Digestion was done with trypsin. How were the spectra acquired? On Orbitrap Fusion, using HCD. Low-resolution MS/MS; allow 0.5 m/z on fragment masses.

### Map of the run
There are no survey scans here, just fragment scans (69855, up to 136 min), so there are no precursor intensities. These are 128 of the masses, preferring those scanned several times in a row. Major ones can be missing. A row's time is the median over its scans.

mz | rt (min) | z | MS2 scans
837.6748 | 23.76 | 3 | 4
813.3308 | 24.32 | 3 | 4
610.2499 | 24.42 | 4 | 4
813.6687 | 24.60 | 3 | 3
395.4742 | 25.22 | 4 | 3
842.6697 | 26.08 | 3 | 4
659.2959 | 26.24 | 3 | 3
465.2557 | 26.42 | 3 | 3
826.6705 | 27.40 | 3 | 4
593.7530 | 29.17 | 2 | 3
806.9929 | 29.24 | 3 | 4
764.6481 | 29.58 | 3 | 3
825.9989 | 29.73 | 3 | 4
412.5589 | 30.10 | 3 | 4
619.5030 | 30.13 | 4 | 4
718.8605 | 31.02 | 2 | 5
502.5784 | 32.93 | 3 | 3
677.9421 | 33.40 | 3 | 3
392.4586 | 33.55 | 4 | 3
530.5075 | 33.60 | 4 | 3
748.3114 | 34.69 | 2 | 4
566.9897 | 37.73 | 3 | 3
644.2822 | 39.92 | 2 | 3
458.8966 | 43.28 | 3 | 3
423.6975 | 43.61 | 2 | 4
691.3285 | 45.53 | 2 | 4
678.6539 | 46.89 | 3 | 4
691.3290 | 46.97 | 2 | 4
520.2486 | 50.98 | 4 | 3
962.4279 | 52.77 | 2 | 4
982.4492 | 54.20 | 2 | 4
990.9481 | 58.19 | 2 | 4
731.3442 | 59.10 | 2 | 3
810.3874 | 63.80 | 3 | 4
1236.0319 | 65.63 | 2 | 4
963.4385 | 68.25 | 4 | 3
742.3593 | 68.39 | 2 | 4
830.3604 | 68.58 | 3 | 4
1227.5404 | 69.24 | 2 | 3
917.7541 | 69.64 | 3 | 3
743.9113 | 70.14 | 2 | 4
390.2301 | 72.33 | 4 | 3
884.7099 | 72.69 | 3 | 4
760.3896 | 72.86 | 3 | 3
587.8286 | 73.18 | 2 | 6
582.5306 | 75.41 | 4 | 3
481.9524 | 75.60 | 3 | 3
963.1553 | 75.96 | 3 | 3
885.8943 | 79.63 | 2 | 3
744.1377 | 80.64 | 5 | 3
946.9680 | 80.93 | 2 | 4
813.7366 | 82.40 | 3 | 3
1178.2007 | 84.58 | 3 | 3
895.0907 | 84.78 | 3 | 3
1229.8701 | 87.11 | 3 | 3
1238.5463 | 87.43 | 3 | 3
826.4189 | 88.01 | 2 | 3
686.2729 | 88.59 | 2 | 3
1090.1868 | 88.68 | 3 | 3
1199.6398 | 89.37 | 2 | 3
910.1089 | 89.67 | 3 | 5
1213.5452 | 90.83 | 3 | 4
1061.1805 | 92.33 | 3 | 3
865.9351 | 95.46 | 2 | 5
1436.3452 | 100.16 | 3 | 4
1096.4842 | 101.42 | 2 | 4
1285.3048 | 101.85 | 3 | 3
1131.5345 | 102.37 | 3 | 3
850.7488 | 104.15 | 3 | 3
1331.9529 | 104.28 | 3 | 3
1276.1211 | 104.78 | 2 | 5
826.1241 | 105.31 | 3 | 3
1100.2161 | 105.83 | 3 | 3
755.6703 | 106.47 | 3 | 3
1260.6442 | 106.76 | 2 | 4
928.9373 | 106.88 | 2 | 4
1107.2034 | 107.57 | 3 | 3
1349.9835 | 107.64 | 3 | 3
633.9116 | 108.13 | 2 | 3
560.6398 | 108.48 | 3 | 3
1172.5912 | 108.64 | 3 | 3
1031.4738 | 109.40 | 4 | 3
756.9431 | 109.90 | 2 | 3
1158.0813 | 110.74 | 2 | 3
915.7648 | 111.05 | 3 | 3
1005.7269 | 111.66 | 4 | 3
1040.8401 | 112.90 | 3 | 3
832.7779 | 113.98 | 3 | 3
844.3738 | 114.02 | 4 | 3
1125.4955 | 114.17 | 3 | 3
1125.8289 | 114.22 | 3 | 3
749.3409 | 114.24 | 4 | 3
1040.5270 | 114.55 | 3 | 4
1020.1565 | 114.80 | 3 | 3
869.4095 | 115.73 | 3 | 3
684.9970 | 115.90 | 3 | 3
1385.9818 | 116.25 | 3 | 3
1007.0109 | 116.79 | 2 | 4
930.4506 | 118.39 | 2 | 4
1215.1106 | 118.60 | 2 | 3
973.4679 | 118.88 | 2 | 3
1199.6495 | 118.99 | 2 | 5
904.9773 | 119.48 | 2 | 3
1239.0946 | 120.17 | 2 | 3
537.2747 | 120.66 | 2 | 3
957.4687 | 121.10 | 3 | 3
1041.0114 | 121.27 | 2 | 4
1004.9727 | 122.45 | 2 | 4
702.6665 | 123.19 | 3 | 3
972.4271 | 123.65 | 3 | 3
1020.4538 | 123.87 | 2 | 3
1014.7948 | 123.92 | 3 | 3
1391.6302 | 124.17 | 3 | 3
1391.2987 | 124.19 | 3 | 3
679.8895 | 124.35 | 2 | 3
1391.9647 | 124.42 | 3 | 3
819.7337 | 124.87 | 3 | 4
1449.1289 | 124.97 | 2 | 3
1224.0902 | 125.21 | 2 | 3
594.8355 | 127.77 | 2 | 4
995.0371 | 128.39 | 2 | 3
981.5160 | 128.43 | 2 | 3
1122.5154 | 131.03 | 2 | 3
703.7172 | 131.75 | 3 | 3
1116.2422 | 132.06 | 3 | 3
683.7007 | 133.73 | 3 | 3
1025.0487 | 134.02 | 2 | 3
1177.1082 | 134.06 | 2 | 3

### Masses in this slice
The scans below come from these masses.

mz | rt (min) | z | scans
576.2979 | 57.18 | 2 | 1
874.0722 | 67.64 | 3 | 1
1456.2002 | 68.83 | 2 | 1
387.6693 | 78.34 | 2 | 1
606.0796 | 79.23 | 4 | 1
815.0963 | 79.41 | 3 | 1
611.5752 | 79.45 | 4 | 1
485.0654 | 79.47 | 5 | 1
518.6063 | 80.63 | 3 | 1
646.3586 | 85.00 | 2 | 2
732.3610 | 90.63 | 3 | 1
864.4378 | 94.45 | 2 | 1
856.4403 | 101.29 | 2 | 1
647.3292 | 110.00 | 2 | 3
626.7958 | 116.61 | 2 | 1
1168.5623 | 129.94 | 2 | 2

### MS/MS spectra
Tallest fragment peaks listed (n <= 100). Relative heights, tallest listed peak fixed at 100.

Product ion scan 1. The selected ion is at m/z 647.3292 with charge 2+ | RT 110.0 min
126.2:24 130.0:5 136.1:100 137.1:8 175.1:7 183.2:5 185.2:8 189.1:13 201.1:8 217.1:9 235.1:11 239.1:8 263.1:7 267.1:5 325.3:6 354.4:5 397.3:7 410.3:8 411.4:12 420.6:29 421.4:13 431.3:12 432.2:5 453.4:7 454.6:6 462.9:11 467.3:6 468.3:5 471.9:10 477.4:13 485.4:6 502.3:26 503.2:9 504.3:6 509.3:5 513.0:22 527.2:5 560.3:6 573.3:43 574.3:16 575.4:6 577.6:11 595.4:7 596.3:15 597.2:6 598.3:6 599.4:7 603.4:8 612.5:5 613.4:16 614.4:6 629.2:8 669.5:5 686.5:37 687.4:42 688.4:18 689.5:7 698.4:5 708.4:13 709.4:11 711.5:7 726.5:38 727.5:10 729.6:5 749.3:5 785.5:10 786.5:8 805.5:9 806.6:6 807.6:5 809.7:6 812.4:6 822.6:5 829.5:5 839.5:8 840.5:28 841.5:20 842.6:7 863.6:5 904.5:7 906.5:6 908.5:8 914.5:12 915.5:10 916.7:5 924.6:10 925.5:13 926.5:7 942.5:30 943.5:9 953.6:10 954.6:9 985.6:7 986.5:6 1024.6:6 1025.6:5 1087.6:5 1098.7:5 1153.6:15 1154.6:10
Best candidate: QAGLGGEIICYVA
Est. probability: 90%
Ions assigned: 136.1 immonium Y; 183.2 b2-NH3+; 189.1 y2+; 239.1 b3-H2O+; 410.3 b5-NH3+; 467.3 b6-NH3+; 595.4 b7-H2O+; 596.3 b7-NH3+; 597.2 b7-NH3+ isotope; 613.4 b7+; 614.4 b7+ isotope; 708.4 b8-H2O+; 726.5 b8+; 727.5 b8+ isotope; 822.6 b9-NH3+; 839.5 b9+; 906.5 y9-H2O+; 914.5 a10+; 924.6 y9+ or b10-H2O+; 925.5 b10-NH3+; 926.5 b10-NH3+ isotope; 942.5 b10+; 943.5 b10+ isotope; 1087.6 b11-H2O+

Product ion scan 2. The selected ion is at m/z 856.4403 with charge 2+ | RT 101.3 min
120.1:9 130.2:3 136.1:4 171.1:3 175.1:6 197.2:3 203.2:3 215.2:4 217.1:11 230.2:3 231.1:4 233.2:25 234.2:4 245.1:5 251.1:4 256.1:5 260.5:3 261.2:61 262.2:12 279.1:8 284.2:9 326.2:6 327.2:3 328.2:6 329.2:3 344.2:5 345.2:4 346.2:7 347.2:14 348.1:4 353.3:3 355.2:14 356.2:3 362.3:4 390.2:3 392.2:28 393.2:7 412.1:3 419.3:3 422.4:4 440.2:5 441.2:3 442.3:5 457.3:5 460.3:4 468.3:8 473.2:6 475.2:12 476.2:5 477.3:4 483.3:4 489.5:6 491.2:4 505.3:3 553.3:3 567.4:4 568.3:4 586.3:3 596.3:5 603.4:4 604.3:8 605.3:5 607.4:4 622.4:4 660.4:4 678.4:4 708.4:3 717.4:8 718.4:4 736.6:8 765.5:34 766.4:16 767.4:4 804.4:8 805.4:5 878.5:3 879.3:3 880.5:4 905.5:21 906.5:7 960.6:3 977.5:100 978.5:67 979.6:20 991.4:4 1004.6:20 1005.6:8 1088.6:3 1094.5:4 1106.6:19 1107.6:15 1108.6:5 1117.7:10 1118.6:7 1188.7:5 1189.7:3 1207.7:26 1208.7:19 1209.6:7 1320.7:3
Best candidate: IFMITEPDGTFITAR
Est. probability: 99%
Ions assigned: 120.1 immonium F; 175.1 y1+; 233.2 a2+; 261.2 b2+; 347.2 y3+; 392.2 b3+; 393.2 b3+ isotope; 442.3 y4-H2O+; 460.3 y4+; 505.3 b4+; 604.3 y11++; 607.4 y5+; 708.4 y6+; 717.4 b6-H2O+; 765.5 y7+; 766.4 y7+ isotope; 804.4 a7+; 880.5 y8+; 960.6 y9-NH3+; 977.5 y9+; 978.5 y9+ isotope; 1004.6 b9+; 1005.6 b9+ isotope; 1088.6 y10-H2O+; 1106.6 y10+; 1107.6 y10+ isotope; 1207.7 y11+; 1208.7 y11+ isotope; 1320.7 y12+

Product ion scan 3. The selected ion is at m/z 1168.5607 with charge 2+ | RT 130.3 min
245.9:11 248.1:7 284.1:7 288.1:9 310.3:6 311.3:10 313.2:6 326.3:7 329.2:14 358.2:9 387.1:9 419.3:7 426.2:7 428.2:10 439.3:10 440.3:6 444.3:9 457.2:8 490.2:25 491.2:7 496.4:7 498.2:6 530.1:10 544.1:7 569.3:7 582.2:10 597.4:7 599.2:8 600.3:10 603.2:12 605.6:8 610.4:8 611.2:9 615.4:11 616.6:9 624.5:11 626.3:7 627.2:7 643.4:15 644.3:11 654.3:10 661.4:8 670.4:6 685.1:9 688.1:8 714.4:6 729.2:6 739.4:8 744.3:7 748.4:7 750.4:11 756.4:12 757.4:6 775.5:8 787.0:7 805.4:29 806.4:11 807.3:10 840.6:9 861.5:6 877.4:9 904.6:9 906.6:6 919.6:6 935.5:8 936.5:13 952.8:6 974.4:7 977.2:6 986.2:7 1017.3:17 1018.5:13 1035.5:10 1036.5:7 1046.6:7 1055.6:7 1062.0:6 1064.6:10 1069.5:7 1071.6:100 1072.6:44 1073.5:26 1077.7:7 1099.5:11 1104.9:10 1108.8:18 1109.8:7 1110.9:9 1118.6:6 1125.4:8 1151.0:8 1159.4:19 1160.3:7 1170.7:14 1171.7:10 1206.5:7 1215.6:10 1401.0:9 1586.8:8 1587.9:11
Best candidate: NMEDLFGEVMVPTEEVVEIR
Est. probability: 99%
Ions assigned: 245.9 b2+; 288.1 y2+; 358.2 b3-NH3+; 490.2 b4+; 491.2 b4+ isotope; 597.4 y5-H2O+; 603.2 b5+; 615.4 y5+; 744.3 y6+; 750.4 b6+; 936.5 b8+; 974.4 y8+; 1018.5 b9-NH3+; 1035.5 b9+; 1036.5 b9+ isotope; 1071.6 y9+; 1072.6 y9+ isotope; 1170.7 y10+; 1171.7 y10+ isotope; 1401.0 y12+; 1586.8 y14+

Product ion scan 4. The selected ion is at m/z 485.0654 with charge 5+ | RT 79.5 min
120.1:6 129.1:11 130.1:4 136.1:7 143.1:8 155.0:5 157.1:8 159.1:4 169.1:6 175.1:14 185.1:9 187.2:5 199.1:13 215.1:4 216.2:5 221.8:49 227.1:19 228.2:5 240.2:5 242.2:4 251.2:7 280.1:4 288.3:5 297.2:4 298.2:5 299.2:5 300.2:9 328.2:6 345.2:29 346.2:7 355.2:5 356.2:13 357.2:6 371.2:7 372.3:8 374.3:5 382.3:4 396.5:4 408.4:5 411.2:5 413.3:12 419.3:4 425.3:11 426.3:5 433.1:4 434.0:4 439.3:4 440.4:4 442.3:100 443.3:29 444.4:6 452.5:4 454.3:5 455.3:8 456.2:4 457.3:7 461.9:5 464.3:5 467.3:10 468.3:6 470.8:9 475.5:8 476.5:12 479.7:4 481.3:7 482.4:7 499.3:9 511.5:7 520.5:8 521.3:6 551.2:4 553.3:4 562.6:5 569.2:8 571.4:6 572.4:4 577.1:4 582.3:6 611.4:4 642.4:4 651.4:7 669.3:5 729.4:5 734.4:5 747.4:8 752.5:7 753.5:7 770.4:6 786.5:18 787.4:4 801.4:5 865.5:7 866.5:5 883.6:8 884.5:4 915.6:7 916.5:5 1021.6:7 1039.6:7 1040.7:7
Best candidate: EQSKPVTIVGLQPEEGSSIPGIR
Est. probability: 99%
Ions assigned: 157.1 y1-H2O+; 175.1 y1+; 221.8 y4++; 288.3 y2+; 345.2 y3+; 425.3 y4-NH3+; 442.3 y4+; 443.3 y4+ isotope; 455.3 b4-H2O+; 553.3 b5-NH3+; 642.4 y6+; 651.4 b6-H2O+; 669.3 b6+; 729.4 y7+; 786.5 y8+; 787.4 y8+ isotope; 865.5 b8-H2O+; 883.6 b8+; 884.5 b8+ isotope; 915.6 y9+; 916.5 y9+ isotope; 1021.6 b10-H2O+; 1039.6 b10+

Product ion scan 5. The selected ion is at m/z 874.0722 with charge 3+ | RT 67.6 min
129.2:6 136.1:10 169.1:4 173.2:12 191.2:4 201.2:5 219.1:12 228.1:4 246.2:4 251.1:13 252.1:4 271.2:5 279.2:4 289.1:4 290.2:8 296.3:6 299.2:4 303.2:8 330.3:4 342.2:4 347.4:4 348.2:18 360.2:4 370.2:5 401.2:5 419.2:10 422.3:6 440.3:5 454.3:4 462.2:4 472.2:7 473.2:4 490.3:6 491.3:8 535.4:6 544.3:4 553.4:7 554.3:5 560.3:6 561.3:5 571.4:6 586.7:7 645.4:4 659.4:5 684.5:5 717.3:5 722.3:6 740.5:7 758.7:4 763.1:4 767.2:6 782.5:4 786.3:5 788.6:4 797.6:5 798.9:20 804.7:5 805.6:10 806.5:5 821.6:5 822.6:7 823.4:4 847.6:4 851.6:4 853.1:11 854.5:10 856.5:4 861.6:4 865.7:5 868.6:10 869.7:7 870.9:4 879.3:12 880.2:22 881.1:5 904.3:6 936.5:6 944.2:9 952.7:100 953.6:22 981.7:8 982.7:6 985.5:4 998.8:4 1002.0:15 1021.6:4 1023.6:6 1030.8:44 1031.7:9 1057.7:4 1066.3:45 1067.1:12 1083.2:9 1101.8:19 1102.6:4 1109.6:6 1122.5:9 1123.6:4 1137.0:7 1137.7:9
Best candidate: SIM[+15.9949]AAAGVPVVEGYHGEDQSDQCLK
Est. probability: 90%
Ions assigned: 136.1 immonium Y; 173.2 a2+; 201.2 b2+; 348.2 b3+; 401.2 b4-H2O+; 419.2 b4+; 490.3 b5+; 491.3 y4+; 717.3 b8+; 854.5 y15++; 936.5 y8+; 952.7 y17++; 1002.0 y18++; 1030.8 y19++; 1066.3 y20++; 1101.8 y21++; 1122.5 y10+

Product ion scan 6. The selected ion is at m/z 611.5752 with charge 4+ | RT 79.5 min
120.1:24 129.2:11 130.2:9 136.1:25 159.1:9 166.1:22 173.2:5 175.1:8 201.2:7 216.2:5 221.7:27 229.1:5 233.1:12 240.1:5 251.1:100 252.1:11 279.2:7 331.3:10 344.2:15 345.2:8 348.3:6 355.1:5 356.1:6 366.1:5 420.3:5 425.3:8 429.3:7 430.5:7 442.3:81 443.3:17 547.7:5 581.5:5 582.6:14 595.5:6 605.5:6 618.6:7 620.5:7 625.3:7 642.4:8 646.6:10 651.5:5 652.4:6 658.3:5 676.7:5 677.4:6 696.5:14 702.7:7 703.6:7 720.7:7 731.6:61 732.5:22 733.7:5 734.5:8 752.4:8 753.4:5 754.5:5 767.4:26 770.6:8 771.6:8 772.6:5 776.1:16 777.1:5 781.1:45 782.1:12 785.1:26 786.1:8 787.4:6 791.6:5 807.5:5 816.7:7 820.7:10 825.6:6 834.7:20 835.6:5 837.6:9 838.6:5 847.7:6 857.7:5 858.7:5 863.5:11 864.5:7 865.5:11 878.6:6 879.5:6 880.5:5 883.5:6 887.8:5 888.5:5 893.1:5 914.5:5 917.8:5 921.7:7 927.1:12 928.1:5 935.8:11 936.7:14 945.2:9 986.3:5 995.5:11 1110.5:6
Relative to scan 4, the neutral mass is about 21.98 Da heavier. Recurring here: scan 4's b8+, y1+, y4+, y4++ and y6+.
Best candidate: EQSKPVTIVGLQPEEGSSIPGIR with a sodium ion in place of a proton (+21.982 Da); the site is not settled
Est. probability: 90%
Ions assigned: 175.1 y1+; 221.7 y4++; 240.1 b2-H2O+; 442.3 y4+; 443.3 y4+ isotope; 582.6 y11++; 642.4 y6+; 646.6 y12++; 731.6 y14++; 752.4 b7-H2O+; 770.6 b7+; 781.1 y15++; 837.6 y16++; 865.5 b8-H2O+; 883.5 b8+; 945.2 b18++

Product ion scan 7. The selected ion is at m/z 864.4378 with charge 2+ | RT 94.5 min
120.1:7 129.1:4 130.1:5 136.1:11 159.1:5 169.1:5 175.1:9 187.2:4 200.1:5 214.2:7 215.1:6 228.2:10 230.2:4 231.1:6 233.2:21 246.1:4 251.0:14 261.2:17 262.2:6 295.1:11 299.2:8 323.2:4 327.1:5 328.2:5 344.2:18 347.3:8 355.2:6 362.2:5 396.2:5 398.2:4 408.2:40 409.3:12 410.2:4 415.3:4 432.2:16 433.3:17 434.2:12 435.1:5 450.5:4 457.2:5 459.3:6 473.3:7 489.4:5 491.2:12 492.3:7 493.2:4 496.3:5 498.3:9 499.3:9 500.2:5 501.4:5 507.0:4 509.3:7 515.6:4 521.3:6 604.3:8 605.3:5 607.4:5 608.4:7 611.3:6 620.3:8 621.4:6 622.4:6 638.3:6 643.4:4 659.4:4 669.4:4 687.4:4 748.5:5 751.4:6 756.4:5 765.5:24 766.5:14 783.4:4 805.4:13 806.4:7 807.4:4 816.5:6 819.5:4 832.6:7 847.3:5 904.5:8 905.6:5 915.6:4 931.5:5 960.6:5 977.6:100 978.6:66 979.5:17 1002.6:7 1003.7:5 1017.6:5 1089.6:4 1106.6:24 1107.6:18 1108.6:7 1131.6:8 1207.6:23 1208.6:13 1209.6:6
Relative to scan 2, the neutral mass is about 16.00 Da heavier. Shared peaks include that scan's b2+, y1+, y3+, y5+, y7+, y9+, y10+ and y11+. Moved by the same mass: that scan's b3+ to 408.2, b4+ to 521.3.
Best candidate: IFM(+15.99)ITEPDGTFITAR
Est. probability: 99%
Ions assigned: 120.1 immonium F; 175.1 y1+; 228.2 y2-H2O+; 233.2 a2+; 246.1 y2+; 261.2 b2+; 347.3 y3+; 408.2 b3+; 409.3 b3+ isotope; 521.3 b4+; 604.3 b5-H2O+; 607.4 y5+; 622.4 b5+; 748.5 y7-NH3+; 751.4 b6+; 765.5 y7+; 766.5 y7+ isotope; 977.6 y9+; 978.6 y9+ isotope; 1002.6 b9-H2O+; 1003.7 b9-H2O+ isotope; 1089.6 y10-NH3+; 1106.6 y10+; 1107.6 y10+ isotope; 1207.6 y11+; 1208.6 y11+ isotope

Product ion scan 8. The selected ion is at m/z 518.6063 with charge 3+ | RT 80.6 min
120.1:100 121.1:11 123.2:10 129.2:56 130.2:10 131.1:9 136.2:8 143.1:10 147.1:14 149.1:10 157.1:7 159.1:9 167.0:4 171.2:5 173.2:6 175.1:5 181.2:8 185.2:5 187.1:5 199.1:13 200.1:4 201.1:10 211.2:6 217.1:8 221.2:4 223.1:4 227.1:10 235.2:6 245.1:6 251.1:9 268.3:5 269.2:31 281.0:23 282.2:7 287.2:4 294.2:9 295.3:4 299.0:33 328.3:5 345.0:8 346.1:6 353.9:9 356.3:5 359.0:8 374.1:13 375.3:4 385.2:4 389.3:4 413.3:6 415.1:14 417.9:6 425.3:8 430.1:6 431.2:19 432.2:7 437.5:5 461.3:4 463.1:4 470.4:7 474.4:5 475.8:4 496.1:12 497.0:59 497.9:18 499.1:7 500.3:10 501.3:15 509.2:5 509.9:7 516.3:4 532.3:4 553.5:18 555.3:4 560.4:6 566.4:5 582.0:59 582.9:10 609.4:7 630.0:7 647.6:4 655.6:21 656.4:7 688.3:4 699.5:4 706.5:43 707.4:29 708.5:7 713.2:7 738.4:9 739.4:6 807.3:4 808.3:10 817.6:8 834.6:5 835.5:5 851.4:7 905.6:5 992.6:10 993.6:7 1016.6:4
Best candidate: EDFGISAKPIAMFK
Est. probability: 99%
Ions assigned: 120.1 immonium F; 129.2 y1-H2O+; 147.1 y1+; 217.1 a2+; 227.1 b2-H2O+; 245.1 b2+; 294.2 y2+; 353.9 y6++; 374.1 b3-H2O+; 375.3 b3-H2O+ isotope; 417.9 y7++; 425.3 y3+; 431.2 b4-H2O+; 432.2 b4-H2O+ isotope; 496.1 y4+; 497.0 y9++; 553.5 y10++; 582.0 y11++; 609.4 y5+; 655.6 y12++; 706.5 y6+; 834.6 y7+; 905.6 y8+; 992.6 y9+; 993.6 y9+ isotope

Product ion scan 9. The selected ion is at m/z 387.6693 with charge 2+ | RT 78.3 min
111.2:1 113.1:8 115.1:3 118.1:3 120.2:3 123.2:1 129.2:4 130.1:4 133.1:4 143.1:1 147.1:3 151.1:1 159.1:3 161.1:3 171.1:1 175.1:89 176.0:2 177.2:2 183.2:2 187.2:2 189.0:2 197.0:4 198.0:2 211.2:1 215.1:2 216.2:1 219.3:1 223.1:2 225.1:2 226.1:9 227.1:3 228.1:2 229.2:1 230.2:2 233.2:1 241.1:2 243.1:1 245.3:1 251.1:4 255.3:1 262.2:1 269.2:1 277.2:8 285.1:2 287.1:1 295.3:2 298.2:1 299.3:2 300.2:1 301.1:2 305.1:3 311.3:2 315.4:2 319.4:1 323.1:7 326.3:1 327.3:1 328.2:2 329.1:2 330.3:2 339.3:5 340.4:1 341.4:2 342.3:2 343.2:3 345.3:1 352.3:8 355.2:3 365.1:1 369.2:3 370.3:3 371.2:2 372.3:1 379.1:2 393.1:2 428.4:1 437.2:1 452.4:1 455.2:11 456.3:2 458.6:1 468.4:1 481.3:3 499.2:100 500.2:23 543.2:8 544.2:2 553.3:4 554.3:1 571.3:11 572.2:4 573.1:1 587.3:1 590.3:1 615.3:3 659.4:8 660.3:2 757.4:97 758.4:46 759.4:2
Best candidate: unidentified

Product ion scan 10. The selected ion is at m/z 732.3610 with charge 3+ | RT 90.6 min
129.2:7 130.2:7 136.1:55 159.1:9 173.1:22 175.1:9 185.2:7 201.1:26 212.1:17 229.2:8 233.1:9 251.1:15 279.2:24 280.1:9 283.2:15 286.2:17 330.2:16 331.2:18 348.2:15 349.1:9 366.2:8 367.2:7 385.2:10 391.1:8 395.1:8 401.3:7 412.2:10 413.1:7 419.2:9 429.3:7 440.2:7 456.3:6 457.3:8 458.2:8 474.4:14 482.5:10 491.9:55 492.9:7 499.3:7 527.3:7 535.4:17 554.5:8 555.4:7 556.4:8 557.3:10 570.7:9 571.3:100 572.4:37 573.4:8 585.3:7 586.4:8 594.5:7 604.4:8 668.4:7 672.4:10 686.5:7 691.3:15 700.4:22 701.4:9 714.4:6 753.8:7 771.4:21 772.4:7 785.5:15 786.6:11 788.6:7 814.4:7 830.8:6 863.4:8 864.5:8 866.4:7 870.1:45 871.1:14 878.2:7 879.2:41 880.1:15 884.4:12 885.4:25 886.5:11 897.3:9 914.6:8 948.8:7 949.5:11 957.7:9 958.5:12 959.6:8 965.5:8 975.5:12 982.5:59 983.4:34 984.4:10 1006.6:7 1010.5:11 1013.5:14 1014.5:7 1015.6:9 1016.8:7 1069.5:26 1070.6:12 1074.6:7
Best candidate: AEEAGVDLVEISPNAEPPVCR
Est. probability: 90%
Ions assigned: 173.1 a2+; 175.1 y1+; 201.1 b2+; 286.2 y5++; 330.2 b3+; 401.3 b4+; 440.2 b5-H2O+; 456.3 y4-H2O+; 457.3 y4-NH3+; 491.9 y9++; 535.4 y10++; 557.3 b6+; 571.3 y5+; 572.4 y5+ isotope; 672.4 b7+; 700.4 y6+; 701.4 y6+ isotope; 771.4 y7+; 772.4 y7+ isotope; 785.5 b8+; 866.4 b9-H2O+; 884.4 b9+; 885.4 y8+; 886.5 y8+ isotope; 965.5 y9-NH3+; 982.5 y9+; 983.4 y9+ isotope; 1013.5 b10+; 1014.5 b10+ isotope; 1069.5 y10+; 1070.6 y10+ isotope

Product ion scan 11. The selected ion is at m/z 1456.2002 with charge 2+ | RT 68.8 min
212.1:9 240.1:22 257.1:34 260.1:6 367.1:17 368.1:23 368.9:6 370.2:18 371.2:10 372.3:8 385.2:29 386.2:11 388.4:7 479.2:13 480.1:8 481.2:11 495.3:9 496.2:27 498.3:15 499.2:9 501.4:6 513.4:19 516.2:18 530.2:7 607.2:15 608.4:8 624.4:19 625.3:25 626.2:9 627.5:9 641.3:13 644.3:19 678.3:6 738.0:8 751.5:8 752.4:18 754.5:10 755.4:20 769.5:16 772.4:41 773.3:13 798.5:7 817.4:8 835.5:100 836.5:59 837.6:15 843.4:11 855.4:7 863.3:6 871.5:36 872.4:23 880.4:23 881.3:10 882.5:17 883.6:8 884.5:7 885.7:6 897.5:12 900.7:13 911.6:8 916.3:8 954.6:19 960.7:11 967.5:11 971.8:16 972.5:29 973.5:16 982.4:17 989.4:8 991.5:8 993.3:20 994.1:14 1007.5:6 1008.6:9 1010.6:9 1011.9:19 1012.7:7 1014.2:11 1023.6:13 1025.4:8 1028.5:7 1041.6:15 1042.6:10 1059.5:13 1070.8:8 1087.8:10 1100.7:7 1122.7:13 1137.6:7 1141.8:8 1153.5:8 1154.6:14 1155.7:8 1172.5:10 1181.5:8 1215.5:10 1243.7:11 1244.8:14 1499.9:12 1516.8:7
Best candidate: TQHEEFVTSLAQQQQQQQQQQQQL
Est. probability: 99%
Ions assigned: 212.1 b2-H2O+; 260.1 y2+; 367.1 b3+; 370.2 y3-H2O+; 388.4 y3+; 479.2 b4-NH3+; 496.2 b4+; 498.3 y4-H2O+; 516.2 y4+; 607.2 b5-H2O+; 625.3 b5+; 626.2 b5+ isotope; 644.3 y5+; 754.5 b6-H2O+ or y6-H2O+; 755.4 b6-NH3+ or y6-NH3+; 772.4 y6+ or b6+; 843.4 a7+; 871.5 b7+; 872.4 b7+ isotope; 882.5 y7-H2O+; 883.6 y7-H2O+ isotope; 900.7 y7+; 954.6 b8-H2O+; 972.5 b8+; 973.5 b8+ isotope; 1010.6 y8-H2O+; 1028.5 y8+; 1041.6 b9-H2O+; 1059.5 b9+; 1154.6 b10-H2O+; 1172.5 b10+; 1215.5 a11+; 1243.7 b11+

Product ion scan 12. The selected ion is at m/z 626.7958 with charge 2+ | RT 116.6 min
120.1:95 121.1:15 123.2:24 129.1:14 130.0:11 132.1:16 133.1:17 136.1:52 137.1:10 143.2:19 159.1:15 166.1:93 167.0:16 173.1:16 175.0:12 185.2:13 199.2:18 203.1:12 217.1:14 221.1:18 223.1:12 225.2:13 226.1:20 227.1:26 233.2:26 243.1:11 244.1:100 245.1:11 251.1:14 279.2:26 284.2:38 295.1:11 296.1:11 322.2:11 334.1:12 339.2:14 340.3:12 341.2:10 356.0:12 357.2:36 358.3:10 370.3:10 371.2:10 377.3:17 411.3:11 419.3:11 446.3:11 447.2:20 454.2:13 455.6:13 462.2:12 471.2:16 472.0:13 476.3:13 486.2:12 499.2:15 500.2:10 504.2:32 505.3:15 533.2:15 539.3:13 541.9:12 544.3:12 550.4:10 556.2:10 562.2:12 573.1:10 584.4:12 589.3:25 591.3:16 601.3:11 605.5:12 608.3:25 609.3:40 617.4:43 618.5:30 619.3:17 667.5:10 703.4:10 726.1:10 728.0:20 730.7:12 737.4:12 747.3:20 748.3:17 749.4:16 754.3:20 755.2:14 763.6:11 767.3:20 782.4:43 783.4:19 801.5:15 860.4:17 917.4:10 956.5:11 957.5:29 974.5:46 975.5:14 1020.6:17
Best candidate: DQLNPGEYGLF
Est. probability: 99%
Ions assigned: 120.1 immonium F; 136.1 immonium Y; 166.1 y1+; 226.1 b2-H2O+; 227.1 b2-NH3+; 244.1 b2+; 279.2 y2+; 339.2 b3-H2O+; 357.2 b3+; 358.3 b3+ isotope; 454.2 b4-NH3+; 471.2 b4+; 499.2 y4+; 608.3 b6-NH3+; 617.4 prec-H2O++; 754.3 b7+; 782.4 y7+; 783.4 y7+ isotope; 917.4 b8+; 956.5 b9-H2O+; 974.5 b9+; 975.5 b9+ isotope

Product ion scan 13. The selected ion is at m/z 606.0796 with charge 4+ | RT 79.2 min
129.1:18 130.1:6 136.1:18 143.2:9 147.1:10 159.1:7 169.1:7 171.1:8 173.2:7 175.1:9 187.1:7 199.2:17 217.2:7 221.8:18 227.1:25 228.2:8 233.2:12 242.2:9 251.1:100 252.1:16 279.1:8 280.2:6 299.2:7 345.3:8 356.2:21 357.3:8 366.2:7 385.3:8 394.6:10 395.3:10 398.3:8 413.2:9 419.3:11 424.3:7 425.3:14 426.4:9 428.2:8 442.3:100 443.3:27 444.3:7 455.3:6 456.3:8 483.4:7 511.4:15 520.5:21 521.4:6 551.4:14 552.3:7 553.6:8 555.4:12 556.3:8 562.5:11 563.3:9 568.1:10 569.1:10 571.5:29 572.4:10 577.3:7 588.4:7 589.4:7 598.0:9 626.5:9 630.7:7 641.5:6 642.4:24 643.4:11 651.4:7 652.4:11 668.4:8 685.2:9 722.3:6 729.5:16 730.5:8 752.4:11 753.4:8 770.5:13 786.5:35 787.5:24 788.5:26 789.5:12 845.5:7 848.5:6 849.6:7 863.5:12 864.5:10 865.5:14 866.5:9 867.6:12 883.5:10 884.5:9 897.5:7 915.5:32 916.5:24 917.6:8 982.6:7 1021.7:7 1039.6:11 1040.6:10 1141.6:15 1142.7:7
Same neutral mass as scan 4, in a different charge state and at about the same time. Shared peaks include scan 4's y1+, y3+, y4+, y4++, y6+, y7+, y8+ and y9+.
Best candidate: EQSKPVTIVGLQPEEGSSIPGIR
Est. probability: 98%
Ions assigned: 175.1 y1+; 221.8 y4++; 345.3 y3+; 424.3 y4-H2O+; 425.3 y4-NH3+; 442.3 y4+; 443.3 y4+ isotope; 455.3 b4-H2O+; 456.3 b4-NH3+; 520.5 b10++; 555.4 y5+; 568.1 b11-H2O++; 571.5 y11++; 642.4 y6+; 643.4 y6+ isotope; 651.4 b6-H2O+; 652.4 b6-NH3+; 729.5 y7+; 730.5 y7+ isotope; 752.4 b7-H2O+; 786.5 y8+; 865.5 b8-H2O+; 883.5 b8+; 897.5 y9-H2O+; 915.5 y9+; 916.5 y9+ isotope; 982.6 b9+; 1021.7 b10-H2O+; 1039.6 b10+; 1141.6 y11+; 1142.7 y11+ isotope

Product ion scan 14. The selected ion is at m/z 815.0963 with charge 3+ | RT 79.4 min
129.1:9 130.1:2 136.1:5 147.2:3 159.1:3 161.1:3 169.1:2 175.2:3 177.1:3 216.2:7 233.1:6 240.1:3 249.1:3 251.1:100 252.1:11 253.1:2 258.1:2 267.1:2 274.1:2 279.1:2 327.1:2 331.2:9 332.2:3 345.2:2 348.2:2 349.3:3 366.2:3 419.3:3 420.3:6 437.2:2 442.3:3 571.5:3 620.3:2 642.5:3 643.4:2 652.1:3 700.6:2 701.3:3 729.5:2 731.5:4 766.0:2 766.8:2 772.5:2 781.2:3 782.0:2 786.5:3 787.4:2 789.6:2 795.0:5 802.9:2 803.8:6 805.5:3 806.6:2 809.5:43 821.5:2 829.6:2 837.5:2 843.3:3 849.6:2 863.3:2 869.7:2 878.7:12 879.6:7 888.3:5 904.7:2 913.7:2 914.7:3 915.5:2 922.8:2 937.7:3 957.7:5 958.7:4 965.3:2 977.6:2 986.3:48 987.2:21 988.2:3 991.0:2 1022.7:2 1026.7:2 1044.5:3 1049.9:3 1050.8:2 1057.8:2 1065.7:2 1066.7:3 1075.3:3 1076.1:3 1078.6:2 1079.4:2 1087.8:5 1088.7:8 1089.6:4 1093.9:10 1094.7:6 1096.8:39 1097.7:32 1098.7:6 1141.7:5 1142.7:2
Best candidate: unknown

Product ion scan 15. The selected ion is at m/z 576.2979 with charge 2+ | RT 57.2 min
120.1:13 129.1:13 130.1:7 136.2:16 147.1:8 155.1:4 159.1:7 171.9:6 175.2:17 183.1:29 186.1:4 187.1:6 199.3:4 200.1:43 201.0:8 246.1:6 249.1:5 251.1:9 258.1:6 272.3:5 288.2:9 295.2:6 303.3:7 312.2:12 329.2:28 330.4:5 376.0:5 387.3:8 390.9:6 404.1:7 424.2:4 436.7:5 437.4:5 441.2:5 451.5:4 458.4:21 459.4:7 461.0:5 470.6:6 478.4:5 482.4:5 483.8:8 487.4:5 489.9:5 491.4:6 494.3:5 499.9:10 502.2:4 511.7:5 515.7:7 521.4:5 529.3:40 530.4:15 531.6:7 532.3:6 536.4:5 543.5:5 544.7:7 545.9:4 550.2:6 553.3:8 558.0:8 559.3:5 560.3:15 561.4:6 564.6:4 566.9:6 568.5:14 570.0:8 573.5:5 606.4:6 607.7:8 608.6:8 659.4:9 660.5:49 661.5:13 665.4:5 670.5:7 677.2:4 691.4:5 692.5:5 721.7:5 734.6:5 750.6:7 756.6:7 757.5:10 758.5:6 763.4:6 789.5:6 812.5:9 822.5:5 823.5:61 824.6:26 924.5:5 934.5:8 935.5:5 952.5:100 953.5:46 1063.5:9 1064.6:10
Best candidate: AQEYMAAVIR
Est. probability: 99%
Ions assigned: 136.2 immonium Y; 175.2 y1+; 183.1 b2-NH3+; 200.1 b2+; 288.2 y2+; 312.2 b3-NH3+; 329.2 b3+; 387.3 y3+; 458.4 y4+; 459.4 y4+ isotope; 529.3 y5+; 530.4 y5+ isotope; 660.5 y6+; 661.5 y6+ isotope; 823.5 y7+; 824.6 y7+ isotope; 934.5 y8-H2O+; 952.5 y8+; 953.5 y8+ isotope; 1063.5 y9-NH3+

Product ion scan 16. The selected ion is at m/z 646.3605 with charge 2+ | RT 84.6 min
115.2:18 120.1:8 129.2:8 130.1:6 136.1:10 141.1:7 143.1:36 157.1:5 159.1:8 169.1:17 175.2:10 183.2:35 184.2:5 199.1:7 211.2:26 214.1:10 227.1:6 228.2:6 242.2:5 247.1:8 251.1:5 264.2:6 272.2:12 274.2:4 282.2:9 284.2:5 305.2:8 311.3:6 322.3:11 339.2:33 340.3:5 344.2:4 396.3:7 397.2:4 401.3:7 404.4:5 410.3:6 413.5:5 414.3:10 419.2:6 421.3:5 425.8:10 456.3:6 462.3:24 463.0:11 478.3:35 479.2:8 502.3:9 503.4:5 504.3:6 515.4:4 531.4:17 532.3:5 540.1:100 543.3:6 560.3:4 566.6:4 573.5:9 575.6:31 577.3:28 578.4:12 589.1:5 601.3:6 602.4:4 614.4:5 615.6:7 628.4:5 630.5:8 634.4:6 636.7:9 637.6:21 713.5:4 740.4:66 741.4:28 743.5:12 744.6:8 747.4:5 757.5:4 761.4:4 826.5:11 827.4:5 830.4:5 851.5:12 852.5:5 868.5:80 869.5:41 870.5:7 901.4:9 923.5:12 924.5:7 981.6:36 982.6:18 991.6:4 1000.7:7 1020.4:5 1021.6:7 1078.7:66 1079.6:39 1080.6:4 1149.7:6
Best candidate: AAAPLQYVGVFR
Est. probability: 99%
Ions assigned: 115.2 a2+; 120.1 immonium F; 136.1 immonium Y; 143.1 b2+; 157.1 y1-H2O+; 175.2 y1+; 214.1 b3+; 305.2 y2-NH3+; 311.3 b4+; 322.3 y2+; 396.3 a5+; 421.3 y3+; 478.3 y4+; 479.2 y4+ isotope; 540.1 y9++; 560.3 y5-NH3+; 575.6 y10++; 577.3 y5+; 578.4 y5+ isotope; 637.6 prec-H2O++; 740.4 y6+; 741.4 y6+ isotope; 851.5 y7-NH3+; 852.5 y7-NH3+ isotope; 868.5 y7+; 869.5 y7+ isotope; 981.6 y8+; 982.6 y8+ isotope; 1078.7 y9+; 1079.6 y9+ isotope; 1149.7 y10+

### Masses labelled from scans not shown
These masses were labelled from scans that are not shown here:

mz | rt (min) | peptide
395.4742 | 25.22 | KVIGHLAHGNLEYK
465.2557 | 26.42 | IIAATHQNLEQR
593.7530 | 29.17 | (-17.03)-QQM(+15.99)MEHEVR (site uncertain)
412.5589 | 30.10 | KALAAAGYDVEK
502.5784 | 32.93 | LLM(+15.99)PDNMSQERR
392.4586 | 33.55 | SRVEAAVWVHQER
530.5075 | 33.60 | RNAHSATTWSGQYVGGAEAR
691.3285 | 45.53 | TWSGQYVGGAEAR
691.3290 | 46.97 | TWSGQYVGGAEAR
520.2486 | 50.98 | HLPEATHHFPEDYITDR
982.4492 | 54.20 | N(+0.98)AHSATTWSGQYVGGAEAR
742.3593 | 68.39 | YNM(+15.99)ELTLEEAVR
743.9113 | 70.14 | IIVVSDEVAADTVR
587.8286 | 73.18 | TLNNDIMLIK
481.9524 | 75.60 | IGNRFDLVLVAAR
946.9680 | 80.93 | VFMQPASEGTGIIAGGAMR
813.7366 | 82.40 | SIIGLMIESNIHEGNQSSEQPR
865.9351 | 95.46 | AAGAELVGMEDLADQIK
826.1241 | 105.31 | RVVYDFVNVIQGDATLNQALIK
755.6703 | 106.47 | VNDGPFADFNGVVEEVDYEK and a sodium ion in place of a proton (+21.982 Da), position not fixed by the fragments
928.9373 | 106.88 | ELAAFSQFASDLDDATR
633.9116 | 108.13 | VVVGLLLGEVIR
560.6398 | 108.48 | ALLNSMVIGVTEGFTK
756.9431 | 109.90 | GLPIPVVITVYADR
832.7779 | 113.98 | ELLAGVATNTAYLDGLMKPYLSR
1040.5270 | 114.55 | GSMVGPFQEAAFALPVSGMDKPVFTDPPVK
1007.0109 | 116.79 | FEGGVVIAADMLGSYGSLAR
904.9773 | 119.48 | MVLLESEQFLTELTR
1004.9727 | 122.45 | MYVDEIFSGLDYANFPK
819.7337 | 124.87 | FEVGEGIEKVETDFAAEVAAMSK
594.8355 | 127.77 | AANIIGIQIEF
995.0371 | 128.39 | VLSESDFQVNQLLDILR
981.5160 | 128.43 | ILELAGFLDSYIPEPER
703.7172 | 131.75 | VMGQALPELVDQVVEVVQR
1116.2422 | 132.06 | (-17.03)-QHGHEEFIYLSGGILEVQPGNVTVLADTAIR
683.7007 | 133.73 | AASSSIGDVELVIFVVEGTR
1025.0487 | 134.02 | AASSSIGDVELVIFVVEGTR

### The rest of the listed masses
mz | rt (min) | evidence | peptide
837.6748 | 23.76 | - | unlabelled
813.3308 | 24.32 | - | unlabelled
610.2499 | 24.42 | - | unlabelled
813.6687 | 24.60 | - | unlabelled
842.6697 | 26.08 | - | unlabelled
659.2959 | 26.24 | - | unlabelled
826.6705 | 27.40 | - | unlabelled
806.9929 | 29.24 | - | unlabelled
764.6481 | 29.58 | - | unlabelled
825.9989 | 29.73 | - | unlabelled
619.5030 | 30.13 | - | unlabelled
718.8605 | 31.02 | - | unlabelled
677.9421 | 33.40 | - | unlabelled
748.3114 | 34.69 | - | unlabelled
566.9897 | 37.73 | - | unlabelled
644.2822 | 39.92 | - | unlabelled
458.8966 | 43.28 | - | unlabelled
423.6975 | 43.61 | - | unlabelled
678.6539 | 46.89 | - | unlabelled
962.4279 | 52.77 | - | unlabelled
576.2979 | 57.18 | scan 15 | AQEYMAAVIR
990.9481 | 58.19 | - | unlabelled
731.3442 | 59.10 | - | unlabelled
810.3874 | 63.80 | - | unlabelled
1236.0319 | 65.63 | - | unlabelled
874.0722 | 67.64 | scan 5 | SIM[+15.9949]AAAGVPVVEGYHGEDQSDQCLK
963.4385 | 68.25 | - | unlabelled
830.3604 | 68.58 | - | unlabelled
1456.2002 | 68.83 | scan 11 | TQHEEFVTSLAQQQQQQQQQQQQL
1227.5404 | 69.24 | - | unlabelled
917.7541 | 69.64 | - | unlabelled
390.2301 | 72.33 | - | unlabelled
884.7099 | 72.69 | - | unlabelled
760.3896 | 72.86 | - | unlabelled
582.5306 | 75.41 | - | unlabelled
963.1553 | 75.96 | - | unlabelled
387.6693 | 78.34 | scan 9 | unlabelled
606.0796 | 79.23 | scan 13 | EQSKPVTIVGLQPEEGSSIPGIR
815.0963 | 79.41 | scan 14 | unlabelled
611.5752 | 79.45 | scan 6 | EQSKPVTIVGLQPEEGSSIPGIR + a sodium ion in place of a proton (+21.982 Da) (site open)
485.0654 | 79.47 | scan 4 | EQSKPVTIVGLQPEEGSSIPGIR
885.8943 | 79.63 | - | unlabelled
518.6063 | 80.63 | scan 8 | EDFGISAKPIAMFK
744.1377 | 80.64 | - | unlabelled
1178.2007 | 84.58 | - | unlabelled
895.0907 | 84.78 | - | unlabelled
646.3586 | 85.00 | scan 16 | AAAPLQYVGVFR
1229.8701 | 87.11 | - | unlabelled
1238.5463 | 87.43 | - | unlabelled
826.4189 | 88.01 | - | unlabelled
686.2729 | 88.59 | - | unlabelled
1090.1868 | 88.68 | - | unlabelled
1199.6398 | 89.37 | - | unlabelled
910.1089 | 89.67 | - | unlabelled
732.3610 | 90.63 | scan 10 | AEEAGVDLVEISPNAEPPVCR
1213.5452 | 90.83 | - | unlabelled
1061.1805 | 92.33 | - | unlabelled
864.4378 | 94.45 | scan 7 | IFM(+15.99)ITEPDGTFITAR
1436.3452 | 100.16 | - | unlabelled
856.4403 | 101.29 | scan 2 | IFMITEPDGTFITAR
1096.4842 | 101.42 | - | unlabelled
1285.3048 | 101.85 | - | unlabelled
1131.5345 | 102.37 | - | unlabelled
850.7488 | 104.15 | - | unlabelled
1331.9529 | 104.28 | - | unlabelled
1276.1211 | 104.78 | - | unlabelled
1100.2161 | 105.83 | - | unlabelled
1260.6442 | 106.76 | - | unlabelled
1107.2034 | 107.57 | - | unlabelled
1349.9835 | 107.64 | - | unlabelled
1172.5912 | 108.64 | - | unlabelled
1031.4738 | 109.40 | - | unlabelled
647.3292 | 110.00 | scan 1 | QAGLGGEIICYVA
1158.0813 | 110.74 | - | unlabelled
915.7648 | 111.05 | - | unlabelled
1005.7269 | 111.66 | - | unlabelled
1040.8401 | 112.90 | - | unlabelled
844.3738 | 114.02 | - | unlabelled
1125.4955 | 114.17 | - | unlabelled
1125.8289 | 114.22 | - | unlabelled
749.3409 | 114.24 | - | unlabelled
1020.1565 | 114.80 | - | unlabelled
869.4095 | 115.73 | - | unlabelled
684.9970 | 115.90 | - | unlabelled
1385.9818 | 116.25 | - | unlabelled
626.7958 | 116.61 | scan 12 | DQLNPGEYGLF
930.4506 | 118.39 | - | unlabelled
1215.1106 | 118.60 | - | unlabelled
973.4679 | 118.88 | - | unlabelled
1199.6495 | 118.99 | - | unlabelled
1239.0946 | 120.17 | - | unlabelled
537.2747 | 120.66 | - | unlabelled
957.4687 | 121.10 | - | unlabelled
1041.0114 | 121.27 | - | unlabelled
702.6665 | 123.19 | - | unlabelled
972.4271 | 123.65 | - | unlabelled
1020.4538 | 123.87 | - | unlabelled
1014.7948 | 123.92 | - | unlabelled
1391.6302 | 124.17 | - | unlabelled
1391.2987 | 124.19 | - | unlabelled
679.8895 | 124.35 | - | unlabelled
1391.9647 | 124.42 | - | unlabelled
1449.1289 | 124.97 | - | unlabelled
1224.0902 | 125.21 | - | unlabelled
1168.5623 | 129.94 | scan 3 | NMEDLFGEVMVPTEEVVEIR
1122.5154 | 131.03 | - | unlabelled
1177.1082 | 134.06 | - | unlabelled